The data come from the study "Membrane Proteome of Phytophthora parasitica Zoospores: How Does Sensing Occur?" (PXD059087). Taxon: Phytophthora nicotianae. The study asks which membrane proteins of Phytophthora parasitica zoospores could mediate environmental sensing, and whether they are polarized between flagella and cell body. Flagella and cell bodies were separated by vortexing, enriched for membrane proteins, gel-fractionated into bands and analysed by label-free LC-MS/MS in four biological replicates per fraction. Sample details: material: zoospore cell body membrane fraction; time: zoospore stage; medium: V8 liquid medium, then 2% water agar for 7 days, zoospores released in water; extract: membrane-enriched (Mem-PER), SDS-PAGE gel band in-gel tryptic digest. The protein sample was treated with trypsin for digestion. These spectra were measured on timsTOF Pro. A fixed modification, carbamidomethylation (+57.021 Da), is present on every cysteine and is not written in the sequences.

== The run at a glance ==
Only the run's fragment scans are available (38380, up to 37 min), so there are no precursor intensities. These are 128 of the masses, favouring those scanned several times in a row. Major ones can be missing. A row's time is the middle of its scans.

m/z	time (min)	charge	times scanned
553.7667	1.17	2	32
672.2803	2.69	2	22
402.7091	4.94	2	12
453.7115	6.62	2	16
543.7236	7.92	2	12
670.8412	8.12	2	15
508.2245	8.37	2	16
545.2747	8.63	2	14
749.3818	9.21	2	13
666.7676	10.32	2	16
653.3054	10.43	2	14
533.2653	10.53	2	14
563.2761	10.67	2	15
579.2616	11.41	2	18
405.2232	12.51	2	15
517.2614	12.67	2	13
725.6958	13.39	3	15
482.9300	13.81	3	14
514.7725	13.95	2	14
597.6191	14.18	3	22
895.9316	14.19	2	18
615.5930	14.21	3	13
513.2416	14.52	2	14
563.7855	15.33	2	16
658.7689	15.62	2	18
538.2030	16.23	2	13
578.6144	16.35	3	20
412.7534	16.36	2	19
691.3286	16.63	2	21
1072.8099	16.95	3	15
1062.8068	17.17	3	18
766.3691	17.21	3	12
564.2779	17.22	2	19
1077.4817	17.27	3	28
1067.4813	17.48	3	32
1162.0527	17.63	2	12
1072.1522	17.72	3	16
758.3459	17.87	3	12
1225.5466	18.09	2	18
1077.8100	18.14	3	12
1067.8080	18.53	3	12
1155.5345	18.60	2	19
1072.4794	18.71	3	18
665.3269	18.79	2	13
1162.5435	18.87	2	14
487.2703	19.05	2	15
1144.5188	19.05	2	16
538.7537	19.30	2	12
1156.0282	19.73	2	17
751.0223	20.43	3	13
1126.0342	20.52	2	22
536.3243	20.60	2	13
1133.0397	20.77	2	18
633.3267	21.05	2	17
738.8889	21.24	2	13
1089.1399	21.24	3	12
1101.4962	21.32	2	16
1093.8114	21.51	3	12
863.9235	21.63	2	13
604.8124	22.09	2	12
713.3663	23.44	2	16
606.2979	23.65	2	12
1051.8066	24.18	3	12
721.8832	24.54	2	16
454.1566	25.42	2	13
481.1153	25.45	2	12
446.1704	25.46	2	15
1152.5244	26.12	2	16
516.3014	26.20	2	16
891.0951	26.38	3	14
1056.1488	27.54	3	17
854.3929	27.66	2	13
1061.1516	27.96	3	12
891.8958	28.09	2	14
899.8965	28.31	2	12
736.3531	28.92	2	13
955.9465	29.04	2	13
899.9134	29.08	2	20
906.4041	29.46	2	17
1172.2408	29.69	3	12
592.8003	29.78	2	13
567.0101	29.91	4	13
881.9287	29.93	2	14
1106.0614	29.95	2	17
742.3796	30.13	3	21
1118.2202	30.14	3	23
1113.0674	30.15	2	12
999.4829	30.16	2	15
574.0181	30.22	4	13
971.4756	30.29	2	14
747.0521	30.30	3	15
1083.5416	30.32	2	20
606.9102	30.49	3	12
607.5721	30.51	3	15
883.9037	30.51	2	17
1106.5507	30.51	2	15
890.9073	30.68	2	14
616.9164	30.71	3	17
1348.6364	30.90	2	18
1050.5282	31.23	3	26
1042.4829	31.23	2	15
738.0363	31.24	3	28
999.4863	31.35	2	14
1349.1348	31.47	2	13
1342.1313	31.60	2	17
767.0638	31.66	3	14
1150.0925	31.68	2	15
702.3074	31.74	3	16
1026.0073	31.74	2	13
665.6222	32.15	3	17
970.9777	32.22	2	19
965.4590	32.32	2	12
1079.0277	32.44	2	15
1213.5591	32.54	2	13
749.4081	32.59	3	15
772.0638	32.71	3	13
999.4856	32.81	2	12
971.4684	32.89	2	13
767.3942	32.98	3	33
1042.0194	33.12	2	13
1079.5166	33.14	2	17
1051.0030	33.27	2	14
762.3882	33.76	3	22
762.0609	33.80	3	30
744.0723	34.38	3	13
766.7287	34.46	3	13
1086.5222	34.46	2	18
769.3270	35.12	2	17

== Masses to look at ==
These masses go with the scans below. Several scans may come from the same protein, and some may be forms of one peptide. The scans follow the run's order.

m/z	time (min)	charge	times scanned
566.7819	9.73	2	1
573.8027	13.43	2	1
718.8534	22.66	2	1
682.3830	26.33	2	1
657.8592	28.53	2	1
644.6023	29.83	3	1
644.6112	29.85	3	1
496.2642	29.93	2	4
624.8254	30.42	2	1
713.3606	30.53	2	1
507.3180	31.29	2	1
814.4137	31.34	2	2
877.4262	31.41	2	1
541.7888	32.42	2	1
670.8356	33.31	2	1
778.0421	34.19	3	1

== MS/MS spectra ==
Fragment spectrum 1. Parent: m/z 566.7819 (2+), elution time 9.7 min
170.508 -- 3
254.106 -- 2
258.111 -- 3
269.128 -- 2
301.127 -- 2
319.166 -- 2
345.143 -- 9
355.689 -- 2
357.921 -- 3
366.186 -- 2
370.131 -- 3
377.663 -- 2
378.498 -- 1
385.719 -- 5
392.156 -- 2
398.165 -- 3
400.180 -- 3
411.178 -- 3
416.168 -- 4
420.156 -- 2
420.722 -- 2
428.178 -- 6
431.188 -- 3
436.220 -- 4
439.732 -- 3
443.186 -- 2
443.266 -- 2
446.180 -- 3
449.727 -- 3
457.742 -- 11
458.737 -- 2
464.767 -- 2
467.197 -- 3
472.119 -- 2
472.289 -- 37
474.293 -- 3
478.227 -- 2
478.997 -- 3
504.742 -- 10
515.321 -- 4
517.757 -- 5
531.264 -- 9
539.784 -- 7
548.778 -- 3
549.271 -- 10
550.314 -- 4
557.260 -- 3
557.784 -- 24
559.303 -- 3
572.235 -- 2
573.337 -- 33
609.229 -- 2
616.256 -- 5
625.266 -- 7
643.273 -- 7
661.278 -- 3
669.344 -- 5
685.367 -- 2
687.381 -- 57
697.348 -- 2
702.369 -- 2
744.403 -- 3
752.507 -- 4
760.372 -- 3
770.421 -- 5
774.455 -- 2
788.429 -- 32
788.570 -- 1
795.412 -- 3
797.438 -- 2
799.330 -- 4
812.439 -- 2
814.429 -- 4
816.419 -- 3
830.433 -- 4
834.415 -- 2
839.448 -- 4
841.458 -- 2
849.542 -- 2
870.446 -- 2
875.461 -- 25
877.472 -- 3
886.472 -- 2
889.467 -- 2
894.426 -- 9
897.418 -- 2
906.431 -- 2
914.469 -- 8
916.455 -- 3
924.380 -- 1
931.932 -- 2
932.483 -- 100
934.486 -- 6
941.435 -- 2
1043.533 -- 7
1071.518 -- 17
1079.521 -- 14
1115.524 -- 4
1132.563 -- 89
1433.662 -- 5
Top candidate: AEGSTNTPSLR
Probability: 99%
Alternatives: none close
From: Uncharacterized protein (AM587_10011778, A0A0W8CZ14)
Labelled peaks: 932.483 is y9, 1132.563 is precursor, 687.381 is y6, 472.289 is y4, 573.337 is y5, 788.429 is y7, 875.461 is y8, 557.784 is precursor-H2O++, 457.742 is y9-H2O++, 345.143 is b4, 531.264 is y10++, 914.469 is y9-H2O, 643.273 is b7-H2O, 428.178 is b5-H2O, 770.421 is y7-H2O, 258.111 is b3, 661.278 is b7

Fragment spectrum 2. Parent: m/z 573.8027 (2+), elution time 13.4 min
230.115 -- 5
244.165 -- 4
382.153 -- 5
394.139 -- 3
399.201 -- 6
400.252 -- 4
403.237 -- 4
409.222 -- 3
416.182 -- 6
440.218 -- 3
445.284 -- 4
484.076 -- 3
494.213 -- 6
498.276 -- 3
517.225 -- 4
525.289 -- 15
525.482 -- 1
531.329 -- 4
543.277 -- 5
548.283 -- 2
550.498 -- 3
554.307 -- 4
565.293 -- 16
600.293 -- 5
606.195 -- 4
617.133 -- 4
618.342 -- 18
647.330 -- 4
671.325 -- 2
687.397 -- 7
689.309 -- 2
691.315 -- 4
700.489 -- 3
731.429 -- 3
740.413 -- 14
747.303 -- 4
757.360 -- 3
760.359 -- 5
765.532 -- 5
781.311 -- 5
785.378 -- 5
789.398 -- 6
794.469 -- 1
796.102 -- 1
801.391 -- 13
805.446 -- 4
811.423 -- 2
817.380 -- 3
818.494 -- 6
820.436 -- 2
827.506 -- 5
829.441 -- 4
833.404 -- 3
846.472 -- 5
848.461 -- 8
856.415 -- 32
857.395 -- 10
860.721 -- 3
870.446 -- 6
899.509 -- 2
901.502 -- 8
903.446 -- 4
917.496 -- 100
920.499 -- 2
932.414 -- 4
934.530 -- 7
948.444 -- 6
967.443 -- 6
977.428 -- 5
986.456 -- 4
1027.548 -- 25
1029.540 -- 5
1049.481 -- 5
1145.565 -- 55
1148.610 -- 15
Top candidate: TQADISSVTPK
Probability: 60%
Alternatives: none close
From: Nucleoporin Nup133/Nup155-like N-terminal domain-containing protein (L917_18545, W2K7E9), if the peptide is right
Labelled peaks: 917.496 is y9, 1027.548 is y10-H2O, 618.342 is y6, 565.293 is precursor-NH3++, 416.182 is b4, 846.472 is y8, 785.378 is b8-NH3, 230.115 is b2, 244.165 is y2, 829.441 is y8-NH3, 903.446 is b9, 731.429 is y7

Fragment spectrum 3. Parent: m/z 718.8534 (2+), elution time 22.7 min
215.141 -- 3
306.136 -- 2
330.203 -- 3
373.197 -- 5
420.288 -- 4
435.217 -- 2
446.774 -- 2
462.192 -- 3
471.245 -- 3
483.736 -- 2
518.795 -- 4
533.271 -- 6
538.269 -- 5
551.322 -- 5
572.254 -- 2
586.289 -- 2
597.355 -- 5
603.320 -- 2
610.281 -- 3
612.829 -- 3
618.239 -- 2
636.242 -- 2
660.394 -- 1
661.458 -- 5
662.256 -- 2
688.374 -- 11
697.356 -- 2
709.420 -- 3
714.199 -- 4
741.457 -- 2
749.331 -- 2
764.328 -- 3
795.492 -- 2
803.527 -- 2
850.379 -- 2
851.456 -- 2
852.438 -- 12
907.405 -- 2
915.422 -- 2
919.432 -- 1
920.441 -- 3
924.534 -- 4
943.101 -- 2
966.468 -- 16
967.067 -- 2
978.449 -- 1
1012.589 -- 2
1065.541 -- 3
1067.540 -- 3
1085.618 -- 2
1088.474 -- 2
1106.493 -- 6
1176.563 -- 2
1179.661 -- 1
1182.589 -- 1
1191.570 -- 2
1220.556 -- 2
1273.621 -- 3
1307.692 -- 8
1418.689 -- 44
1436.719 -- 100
Top candidate: ELEVDYHGYIAK
Probability: 99%
Alternatives: none close
From: Carbonic anhydrase (AM587_10014222, W2NXV4)
Labelled peaks: 966.468 is y8, 688.374 is y6, 1106.493 is b9, 533.271 is y9++, 551.322 is y5, 215.141 is a2, 471.245 is b4, 610.281 is b10++, 1065.541 is y9, 483.736 is y8++, 749.331 is b6, 851.456 is y7, 1088.474 is b9-H2O, 1176.563 is y10-H2O

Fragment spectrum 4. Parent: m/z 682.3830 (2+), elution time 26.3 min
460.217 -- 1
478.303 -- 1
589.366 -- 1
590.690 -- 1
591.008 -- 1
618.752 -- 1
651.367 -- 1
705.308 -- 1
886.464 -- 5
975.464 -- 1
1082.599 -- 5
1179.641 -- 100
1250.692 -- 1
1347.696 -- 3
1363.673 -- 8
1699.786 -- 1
Top candidate: LAPPVPSEVAVER
Probability: 90%
Alternatives: none close
From: Nucleoporin Nup133/Nup155-like N-terminal domain-containing protein (L917_18545, W2K7E9)
Labelled peaks: 1179.641 is y11, 886.464 is y8, 1082.599 is y10, 1250.692 is y12, 478.303 is b5

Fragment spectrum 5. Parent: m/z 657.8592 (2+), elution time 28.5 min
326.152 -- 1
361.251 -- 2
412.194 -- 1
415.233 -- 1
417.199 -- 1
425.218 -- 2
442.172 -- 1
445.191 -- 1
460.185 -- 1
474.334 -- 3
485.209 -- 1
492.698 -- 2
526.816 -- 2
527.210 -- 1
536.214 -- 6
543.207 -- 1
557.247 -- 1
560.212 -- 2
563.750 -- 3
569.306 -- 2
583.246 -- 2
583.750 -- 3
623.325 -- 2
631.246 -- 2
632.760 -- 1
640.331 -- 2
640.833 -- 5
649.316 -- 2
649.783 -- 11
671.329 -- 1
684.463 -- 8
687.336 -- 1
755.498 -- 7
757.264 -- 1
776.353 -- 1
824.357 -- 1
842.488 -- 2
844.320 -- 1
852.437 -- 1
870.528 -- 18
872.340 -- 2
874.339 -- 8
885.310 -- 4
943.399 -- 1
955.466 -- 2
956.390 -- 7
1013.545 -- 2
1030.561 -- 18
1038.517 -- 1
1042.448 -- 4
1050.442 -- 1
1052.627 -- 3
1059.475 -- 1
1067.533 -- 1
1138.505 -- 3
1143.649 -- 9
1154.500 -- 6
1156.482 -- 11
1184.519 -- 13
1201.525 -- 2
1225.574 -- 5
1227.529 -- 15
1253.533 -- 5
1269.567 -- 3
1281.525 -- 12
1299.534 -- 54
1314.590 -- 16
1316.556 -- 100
Top candidate: GNLCDAPIILTK
Probability: 99%
Alternatives: none close
From: Glucosylceramidase (AM587_10014030, A0A0W8CLP5)
Labelled peaks: 1030.561 is y9, 870.528 is y8, 1143.649 is y10, 684.463 is y6, 755.498 is y7, 474.334 is y4, 361.251 is y3, 1013.545 is y9-NH3, 560.212 is b5, 631.246 is b6, 445.191 is b4, 824.357 is b8-NH3

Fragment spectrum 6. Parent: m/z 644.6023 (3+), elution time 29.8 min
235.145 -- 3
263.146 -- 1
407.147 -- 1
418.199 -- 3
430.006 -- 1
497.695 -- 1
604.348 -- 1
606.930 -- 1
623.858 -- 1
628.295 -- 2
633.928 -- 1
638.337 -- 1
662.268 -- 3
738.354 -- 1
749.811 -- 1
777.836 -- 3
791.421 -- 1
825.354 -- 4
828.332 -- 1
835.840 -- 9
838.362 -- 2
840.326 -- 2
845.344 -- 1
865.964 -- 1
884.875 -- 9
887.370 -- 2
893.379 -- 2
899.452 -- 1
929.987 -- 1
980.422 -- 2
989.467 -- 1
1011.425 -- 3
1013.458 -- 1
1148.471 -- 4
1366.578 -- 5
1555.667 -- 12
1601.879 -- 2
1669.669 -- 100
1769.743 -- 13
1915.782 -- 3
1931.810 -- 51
Top candidate: YVDGMAFHWYEDGGER
Probability: 99%
Alternatives: none close
From: Glucosylceramidase (AM587_10014030, A0A0W8CLP5)
Labelled peaks: 1669.669 is y14, 1931.810 is precursor, 884.875 is y15++, 1366.578 is y11, 1148.471 is y9, 235.145 is a2, 662.268 is y6, 1011.425 is y8, 418.199 is y4, 777.836 is y13++, 497.695 is y8-NH3++

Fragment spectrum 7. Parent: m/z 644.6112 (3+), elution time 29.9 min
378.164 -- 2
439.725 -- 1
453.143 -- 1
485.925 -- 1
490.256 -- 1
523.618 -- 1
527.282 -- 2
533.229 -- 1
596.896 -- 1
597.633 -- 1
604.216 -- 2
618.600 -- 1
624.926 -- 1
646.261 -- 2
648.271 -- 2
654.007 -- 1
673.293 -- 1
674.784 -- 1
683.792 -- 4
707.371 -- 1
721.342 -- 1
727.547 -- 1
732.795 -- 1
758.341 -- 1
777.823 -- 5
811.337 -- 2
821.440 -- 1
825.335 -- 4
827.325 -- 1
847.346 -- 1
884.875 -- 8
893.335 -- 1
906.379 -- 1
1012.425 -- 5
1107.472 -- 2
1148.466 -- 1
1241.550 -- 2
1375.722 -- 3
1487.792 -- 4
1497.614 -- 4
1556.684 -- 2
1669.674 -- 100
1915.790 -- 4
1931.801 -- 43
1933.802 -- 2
Same precursor as scan 6 and at about the same time. Recurring here: that scan's y9, y13++, y14 and y15++.
Top candidate: YVDGMAFHWYEDGGER
Probability: 99%
Alternatives: none close
From: Glucosylceramidase (AM587_10014030, A0A0W8CLP5)
Labelled peaks: 1669.674 is y14, 1931.801 is precursor, 884.875 is y15++, 777.823 is y13++, 1497.614 is y12, 683.792 is y11++, 825.335 is y7, 1107.472 is b9, 378.164 is b3, 648.271 is y10++, 1148.466 is y9, 533.229 is y5, 674.784 is y11-H2O++

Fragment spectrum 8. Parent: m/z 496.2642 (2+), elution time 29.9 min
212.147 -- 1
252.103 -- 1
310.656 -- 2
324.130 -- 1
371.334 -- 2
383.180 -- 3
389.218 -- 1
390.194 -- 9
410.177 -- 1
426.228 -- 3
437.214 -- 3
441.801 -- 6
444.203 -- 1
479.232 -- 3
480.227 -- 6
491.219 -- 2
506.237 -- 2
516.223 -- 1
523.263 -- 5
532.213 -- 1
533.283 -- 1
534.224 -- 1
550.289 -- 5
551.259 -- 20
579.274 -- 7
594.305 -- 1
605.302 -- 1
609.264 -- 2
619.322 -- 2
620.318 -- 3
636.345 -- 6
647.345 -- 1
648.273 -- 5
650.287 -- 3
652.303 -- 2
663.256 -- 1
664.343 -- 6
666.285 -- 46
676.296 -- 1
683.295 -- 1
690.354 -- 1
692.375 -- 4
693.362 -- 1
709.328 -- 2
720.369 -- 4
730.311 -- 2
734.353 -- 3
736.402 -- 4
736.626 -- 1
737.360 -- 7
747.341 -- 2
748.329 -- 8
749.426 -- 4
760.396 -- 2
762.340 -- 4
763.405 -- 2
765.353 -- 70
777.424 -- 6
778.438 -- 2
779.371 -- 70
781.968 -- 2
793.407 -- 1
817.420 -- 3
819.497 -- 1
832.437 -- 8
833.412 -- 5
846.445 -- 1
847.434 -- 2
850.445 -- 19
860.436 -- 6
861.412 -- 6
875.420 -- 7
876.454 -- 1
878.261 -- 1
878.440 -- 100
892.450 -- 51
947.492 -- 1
Top candidate: not identified

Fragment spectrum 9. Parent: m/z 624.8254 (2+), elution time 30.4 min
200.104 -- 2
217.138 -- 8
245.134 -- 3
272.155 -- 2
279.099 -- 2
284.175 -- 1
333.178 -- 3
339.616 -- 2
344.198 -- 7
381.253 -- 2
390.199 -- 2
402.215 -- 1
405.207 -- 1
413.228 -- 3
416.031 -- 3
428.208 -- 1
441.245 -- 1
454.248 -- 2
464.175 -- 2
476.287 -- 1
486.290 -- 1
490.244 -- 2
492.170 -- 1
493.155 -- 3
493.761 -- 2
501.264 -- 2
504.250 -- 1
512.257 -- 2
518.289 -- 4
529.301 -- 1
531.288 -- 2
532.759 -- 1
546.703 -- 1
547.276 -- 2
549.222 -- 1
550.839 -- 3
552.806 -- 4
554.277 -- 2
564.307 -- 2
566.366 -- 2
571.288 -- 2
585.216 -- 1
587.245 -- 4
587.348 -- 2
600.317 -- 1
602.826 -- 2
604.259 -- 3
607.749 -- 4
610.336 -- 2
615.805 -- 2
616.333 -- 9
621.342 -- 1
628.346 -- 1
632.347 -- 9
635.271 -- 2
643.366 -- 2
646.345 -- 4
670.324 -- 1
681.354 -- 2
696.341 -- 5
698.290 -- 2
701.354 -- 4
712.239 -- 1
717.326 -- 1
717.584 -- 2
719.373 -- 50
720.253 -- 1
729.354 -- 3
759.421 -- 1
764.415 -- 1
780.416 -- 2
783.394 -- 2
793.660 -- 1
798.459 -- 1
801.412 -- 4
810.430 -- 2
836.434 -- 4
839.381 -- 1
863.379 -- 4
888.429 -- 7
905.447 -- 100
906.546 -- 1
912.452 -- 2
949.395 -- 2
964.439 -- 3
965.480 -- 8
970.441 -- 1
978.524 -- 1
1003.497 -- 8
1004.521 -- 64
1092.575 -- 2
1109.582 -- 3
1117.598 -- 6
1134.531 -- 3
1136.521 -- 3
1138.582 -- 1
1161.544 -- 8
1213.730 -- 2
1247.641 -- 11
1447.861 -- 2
Top candidate: MLVWSNLTER
Probability: 50%
Alternatives: MLVWSNITER (confidence 50%)
From: phospholipase D (AM587_10001098, A0A0W8C4M6)
Labelled peaks for the leading candidate: 905.447 is y7, 1004.521 is y8, 719.373 is y6, 632.347 is y5, 217.138 is a2, 344.198 is b3, 888.429 is y7-NH3, 1117.598 is y9, 518.289 is y4, 701.354 is y6-H2O, 245.134 is b2, 501.264 is y4-NH3, 493.761 is y8-H2O++, 405.207 is y3

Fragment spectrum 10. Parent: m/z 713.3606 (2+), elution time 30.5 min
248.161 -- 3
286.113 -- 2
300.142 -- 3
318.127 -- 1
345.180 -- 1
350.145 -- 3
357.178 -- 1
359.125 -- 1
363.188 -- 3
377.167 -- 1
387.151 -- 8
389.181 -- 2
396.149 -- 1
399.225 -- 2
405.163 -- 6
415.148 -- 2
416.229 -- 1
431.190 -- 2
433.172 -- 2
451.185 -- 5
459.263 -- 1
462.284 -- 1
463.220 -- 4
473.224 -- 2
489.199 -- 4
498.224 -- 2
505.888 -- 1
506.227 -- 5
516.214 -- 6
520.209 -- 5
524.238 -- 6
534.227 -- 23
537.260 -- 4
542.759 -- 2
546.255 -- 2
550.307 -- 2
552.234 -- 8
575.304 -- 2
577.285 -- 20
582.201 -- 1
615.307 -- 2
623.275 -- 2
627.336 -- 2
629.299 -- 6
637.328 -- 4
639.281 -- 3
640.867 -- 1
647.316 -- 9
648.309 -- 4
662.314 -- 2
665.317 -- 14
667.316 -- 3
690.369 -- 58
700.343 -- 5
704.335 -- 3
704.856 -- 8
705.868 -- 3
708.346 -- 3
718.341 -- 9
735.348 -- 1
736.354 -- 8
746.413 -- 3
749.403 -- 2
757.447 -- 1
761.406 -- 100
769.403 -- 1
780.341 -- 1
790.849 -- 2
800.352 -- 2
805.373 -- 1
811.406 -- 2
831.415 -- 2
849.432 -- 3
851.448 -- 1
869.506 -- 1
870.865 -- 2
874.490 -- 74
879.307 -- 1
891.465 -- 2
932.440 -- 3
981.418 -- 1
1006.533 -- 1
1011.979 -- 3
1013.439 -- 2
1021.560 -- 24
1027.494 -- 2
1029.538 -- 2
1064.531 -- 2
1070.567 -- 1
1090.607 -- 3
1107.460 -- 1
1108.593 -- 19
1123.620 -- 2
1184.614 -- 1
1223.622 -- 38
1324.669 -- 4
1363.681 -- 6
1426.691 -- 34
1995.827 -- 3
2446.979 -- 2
Top candidate: TTDSFIAIDVDTK
Probability: 99%
Alternatives: none close
From: Glucosylceramidase (AM587_10014030, A0A0W8CLP5)
Labelled peaks: 761.406 is y7, 874.490 is y8, 690.369 is y6, 1223.622 is y11, 1021.560 is y9, 534.227 is b5-H2O, 577.285 is y5, 1108.593 is y10, 665.317 is b6, 718.341 is b7-H2O, 736.354 is b7, 552.234 is b5, 387.151 is b4-H2O, 405.163 is b4, 524.238 is a5, 451.185 is internal TDSF, 463.220 is internal DSFI, 1324.669 is y12, 363.188 is y3, 849.432 is b8, 248.161 is y2, 399.225 is internal AIDV, 345.180 is y3-H2O, 318.127 is b3, 377.167 is a4

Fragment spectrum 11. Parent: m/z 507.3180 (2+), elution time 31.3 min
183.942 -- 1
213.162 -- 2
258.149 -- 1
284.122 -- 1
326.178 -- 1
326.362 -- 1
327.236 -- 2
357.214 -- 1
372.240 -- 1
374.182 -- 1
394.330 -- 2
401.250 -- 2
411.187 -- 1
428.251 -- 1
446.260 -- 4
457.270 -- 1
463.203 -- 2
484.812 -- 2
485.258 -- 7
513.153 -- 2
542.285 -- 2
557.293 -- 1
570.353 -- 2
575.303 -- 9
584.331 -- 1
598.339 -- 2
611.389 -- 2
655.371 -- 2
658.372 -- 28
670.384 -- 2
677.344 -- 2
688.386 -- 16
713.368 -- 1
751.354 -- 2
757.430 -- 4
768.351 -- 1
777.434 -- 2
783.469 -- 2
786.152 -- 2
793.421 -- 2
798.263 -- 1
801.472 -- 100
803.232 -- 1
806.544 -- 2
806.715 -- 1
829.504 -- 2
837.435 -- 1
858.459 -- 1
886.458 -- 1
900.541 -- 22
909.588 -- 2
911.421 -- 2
Top candidate: IVLLEEIGK
Probability: 95%
Alternatives: none close
From: Pentafunctional AROM polypeptide (L917_19019, W2K7U7)
Labelled peaks: 801.472 is y7, 900.541 is y8, 688.386 is y6, 575.303 is y5, 485.258 is internal LLEE, 446.260 is y4, 670.384 is y6-H2O, 783.469 is y7-H2O, 213.162 is b2, 557.293 is y5-H2O, 428.251 is y4-H2O

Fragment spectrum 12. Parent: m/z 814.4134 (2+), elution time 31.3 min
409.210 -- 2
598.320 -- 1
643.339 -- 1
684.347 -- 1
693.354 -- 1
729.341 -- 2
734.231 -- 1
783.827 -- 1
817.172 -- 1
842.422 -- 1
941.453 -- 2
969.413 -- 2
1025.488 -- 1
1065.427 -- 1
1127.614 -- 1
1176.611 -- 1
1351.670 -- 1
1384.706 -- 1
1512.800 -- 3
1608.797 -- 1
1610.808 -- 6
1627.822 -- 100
Top candidate: DKQEEVLTLYFDK
Probability: 90%
Alternatives: none close
From: Glucosylceramidase (AM587_10014030, A0A0W8CLP5)
Labelled peaks: 1627.822 is precursor, 1512.800 is y12, 409.210 is y3, 729.341 is b6, 842.422 is b7, 684.347 is y11-NH3++, 1384.706 is y11, 1127.614 is y9

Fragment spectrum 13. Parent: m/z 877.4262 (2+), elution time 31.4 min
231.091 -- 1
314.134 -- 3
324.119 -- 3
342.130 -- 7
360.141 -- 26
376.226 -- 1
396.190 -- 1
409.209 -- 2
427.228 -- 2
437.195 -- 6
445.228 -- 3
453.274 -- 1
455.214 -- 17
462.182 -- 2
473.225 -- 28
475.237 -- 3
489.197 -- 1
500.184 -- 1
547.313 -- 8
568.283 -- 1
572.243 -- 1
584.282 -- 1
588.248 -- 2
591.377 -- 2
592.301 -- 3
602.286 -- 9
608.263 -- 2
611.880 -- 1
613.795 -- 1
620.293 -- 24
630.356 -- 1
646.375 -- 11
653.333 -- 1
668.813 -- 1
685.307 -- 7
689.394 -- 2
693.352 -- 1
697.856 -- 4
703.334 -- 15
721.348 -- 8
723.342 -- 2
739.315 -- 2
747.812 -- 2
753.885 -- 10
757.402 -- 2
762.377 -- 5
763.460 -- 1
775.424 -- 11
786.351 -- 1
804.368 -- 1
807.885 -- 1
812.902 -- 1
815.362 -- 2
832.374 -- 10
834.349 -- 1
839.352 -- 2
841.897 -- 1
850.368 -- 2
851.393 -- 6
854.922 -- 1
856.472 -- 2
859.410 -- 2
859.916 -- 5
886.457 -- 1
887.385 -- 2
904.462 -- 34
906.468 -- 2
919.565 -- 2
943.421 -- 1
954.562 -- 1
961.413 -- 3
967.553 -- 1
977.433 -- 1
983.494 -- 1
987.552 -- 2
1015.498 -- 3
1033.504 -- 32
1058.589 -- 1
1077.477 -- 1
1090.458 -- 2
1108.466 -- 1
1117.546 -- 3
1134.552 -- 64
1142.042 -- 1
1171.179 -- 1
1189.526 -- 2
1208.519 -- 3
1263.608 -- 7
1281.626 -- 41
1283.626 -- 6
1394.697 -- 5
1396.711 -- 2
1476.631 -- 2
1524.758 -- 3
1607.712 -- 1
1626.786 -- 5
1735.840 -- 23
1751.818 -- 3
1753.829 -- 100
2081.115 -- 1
Top candidate: ETELFTEEEVDTAIK
Probability: 99%
Alternatives: none close
From: Carbonic anhydrase (AM587_10014222, W2NXV4)
Labelled peaks: 1753.829 is precursor, 1134.552 is y10, 1281.626 is y11, 904.462 is y8, 1033.504 is y9, 473.225 is b4, 360.141 is b3, 620.293 is b5, 455.214 is b4-H2O, 703.334 is b6-H2O, 646.375 is y6, 775.424 is y7, 832.374 is b7-H2O, 602.286 is b5-H2O, 721.348 is b6, 547.313 is y5, 1263.608 is y11-H2O, 342.130 is b3-H2O, 1394.697 is y12, 762.377 is y13++, 697.856 is y12++, 1015.498 is y9-H2O, 592.301 is a5, 961.413 is b8-H2O, 445.228 is a4, 757.402 is y7-H2O, 1189.526 is b10-H2O, 1090.458 is b9-H2O, 1476.631 is b13-H2O, 1607.712 is b14, 886.457 is y8-H2O, 1108.466 is b9, 812.902 is y14++

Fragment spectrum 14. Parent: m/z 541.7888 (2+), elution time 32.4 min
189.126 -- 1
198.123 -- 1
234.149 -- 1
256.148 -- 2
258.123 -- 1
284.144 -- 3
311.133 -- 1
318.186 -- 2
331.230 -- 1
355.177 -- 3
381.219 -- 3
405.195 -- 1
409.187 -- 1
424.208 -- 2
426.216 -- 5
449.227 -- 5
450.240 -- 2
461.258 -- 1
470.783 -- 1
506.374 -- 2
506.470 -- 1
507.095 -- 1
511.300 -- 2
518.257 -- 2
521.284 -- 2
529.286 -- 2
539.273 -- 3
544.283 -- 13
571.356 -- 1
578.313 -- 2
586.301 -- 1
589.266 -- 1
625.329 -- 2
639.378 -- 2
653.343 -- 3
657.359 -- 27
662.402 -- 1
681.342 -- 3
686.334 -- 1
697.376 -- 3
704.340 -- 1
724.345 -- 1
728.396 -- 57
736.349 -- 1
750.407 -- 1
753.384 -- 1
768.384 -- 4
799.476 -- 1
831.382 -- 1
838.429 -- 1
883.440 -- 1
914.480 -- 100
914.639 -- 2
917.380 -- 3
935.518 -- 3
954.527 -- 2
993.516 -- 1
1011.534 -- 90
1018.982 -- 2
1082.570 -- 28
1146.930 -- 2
Top candidate: APWALYFSK
Probability: 99%
Alternatives: none close
From: Glucosylceramidase (AM587_10014030, A0A0W8CLP5)
Labelled peaks: 914.480 is y7, 1011.534 is y8, 728.396 is y6, 1082.570 is precursor, 657.359 is y5, 544.283 is y4, 449.227 is y7-NH3++, 426.216 is b4, 355.177 is b3, 381.219 is y3, 521.284 is b5-H2O, 993.516 is y8-H2O, 234.149 is y2, 258.123 is internal WA

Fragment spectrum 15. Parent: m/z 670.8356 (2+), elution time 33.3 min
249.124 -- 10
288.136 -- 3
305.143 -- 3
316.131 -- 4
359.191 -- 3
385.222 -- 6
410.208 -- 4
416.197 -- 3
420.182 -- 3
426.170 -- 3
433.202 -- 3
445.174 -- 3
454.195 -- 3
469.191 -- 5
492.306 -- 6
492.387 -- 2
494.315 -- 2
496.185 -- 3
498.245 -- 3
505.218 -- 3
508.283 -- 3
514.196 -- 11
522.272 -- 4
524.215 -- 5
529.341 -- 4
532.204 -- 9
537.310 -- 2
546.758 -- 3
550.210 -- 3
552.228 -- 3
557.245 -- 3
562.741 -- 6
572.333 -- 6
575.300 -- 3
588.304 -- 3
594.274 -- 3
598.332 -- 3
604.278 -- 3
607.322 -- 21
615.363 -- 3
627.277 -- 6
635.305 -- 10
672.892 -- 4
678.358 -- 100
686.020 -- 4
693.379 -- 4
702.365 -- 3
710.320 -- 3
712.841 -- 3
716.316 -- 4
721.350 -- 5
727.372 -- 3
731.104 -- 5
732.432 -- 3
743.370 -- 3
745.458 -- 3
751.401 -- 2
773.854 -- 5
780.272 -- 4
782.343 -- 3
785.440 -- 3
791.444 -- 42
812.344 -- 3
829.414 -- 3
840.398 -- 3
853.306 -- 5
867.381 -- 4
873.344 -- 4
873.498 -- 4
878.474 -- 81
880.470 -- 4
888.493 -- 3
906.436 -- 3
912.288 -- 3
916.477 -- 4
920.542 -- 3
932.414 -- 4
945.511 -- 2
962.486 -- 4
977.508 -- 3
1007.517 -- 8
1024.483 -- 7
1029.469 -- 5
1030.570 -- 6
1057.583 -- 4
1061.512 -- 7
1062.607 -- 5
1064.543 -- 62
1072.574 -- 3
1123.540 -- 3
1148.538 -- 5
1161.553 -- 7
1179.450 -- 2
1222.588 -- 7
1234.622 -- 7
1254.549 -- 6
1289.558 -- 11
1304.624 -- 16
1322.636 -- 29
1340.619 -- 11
Top candidate: EFGESIADFVAR
Probability: 90%
Alternatives: none close
From: Pentafunctional AROM polypeptide (L917_19019, W2K7U7)
Labelled peaks: 678.358 is y6, 878.474 is y8, 1064.543 is y10, 791.444 is y7, 607.322 is y5, 249.124 is a2, 532.204 is b5-H2O, 1007.517 is y9, 1148.538 is b11-H2O, 716.316 is b7-H2O, 316.131 is b3-H2O, 445.174 is b4-H2O, 550.210 is b5

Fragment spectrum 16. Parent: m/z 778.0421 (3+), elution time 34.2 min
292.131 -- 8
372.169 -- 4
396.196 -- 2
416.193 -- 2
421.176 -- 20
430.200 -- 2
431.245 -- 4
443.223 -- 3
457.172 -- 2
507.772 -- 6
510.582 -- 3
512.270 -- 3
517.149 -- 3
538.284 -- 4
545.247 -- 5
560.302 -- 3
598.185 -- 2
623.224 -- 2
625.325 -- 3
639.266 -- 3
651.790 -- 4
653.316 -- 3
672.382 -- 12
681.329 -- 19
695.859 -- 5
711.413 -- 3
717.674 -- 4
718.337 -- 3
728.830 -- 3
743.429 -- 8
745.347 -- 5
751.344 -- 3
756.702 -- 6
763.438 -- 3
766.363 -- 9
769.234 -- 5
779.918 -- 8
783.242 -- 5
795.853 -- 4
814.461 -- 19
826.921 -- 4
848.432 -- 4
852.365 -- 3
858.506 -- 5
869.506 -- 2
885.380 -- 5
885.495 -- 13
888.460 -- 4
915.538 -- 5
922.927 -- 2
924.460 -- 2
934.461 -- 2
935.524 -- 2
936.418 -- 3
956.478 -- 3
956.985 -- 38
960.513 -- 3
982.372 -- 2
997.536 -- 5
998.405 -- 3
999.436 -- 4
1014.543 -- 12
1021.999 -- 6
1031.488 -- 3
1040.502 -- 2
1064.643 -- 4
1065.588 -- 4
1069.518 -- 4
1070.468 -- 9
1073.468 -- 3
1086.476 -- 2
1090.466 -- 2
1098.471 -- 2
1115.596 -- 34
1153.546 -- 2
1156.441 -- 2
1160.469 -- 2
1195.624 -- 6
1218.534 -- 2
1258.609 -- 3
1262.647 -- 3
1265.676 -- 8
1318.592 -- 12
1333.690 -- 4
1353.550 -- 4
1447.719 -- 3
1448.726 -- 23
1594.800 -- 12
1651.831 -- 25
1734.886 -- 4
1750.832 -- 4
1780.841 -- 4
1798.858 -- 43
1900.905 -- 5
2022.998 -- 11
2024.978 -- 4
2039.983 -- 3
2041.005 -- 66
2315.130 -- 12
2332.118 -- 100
Top candidate: YQEIM[Oxidation]GFGGAFTEAAALQFHK
Probability: 99%
Alternatives: none close
From: a variant or close relative of Glucosylceramidase (AM587_10014030, A0A0W8CLP5)
Labelled peaks: 2332.118 is precursor, 2041.005 is y19, 1798.858 is y17, 1115.596 is y10, 1651.831 is y16, 421.176 is b3, 814.461 is y7, 885.495 is y8, 672.382 is y5, 1594.800 is y15, 1014.543 is y9, 1318.592 is b12, 2022.998 is y19-H2O, 1070.468 is b10, 292.131 is b2, 743.429 is y6, 507.772 is y9++, 885.380 is b7, 695.859 is y13++, 431.245 is y3, 1780.841 is y17-H2O, 1333.690 is y12, 999.436 is b9, 956.478 is y18++, 1262.647 is y11, 1447.719 is y14

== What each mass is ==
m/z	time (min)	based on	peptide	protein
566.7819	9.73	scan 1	AEGSTNTPSLR	Uncharacterized protein (A0A0W8CZ14)
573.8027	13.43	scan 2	TQADISSVTPK (uncertain)	Nucleoporin Nup133/Nup155-like N-terminal domain-containing protein (W2K7E9), if the peptide is right
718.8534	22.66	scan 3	ELEVDYHGYIAK	Carbonic anhydrase (W2NXV4)
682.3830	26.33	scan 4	LAPPVPSEVAVER	Nucleoporin Nup133/Nup155-like N-terminal domain-containing protein (W2K7E9)
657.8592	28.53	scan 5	GNLCDAPIILTK	Glucosylceramidase (A0A0W8CLP5)
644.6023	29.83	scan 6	YVDGMAFHWYEDGGER	Glucosylceramidase (A0A0W8CLP5)
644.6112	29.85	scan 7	YVDGMAFHWYEDGGER	Glucosylceramidase (A0A0W8CLP5)
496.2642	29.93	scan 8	unknown	-
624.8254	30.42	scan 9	MLVWSNLTER (I or L uncertain)	phospholipase D (A0A0W8C4M6)
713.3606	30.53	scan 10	TTDSFIAIDVDTK	Glucosylceramidase (A0A0W8CLP5)
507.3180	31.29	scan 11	IVLLEEIGK	Pentafunctional AROM polypeptide (W2K7U7)
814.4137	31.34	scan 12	DKQEEVLTLYFDK	Glucosylceramidase (A0A0W8CLP5)
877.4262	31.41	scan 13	ETELFTEEEVDTAIK	Carbonic anhydrase (W2NXV4)
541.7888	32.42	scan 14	APWALYFSK	Glucosylceramidase (A0A0W8CLP5)
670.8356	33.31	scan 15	EFGESIADFVAR	Pentafunctional AROM polypeptide (W2K7U7)
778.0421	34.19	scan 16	YQEIM[Oxidation]GFGGAFTEAAALQFHK	a variant or close relative of Glucosylceramidase (A0A0W8CLP5)

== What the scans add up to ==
- Scans 3 and 13: 2 peptides of Carbonic anhydrase (AM587_10014222, W2NXV4). These scans cover residues 211-222 and 275-289 of its 317 residues.
- Scans 5, 6, 7, 10, 12, 14 and 16: 6 peptides of Glucosylceramidase (AM587_10014030, A0A0W8CLP5) or of its close relatives.
- Scans 11 and 15: 2 peptides of Pentafunctional AROM polypeptide (L917_19019, W2K7U7). These scans cover residues 344-352 and 868-879 of its 1548 residues.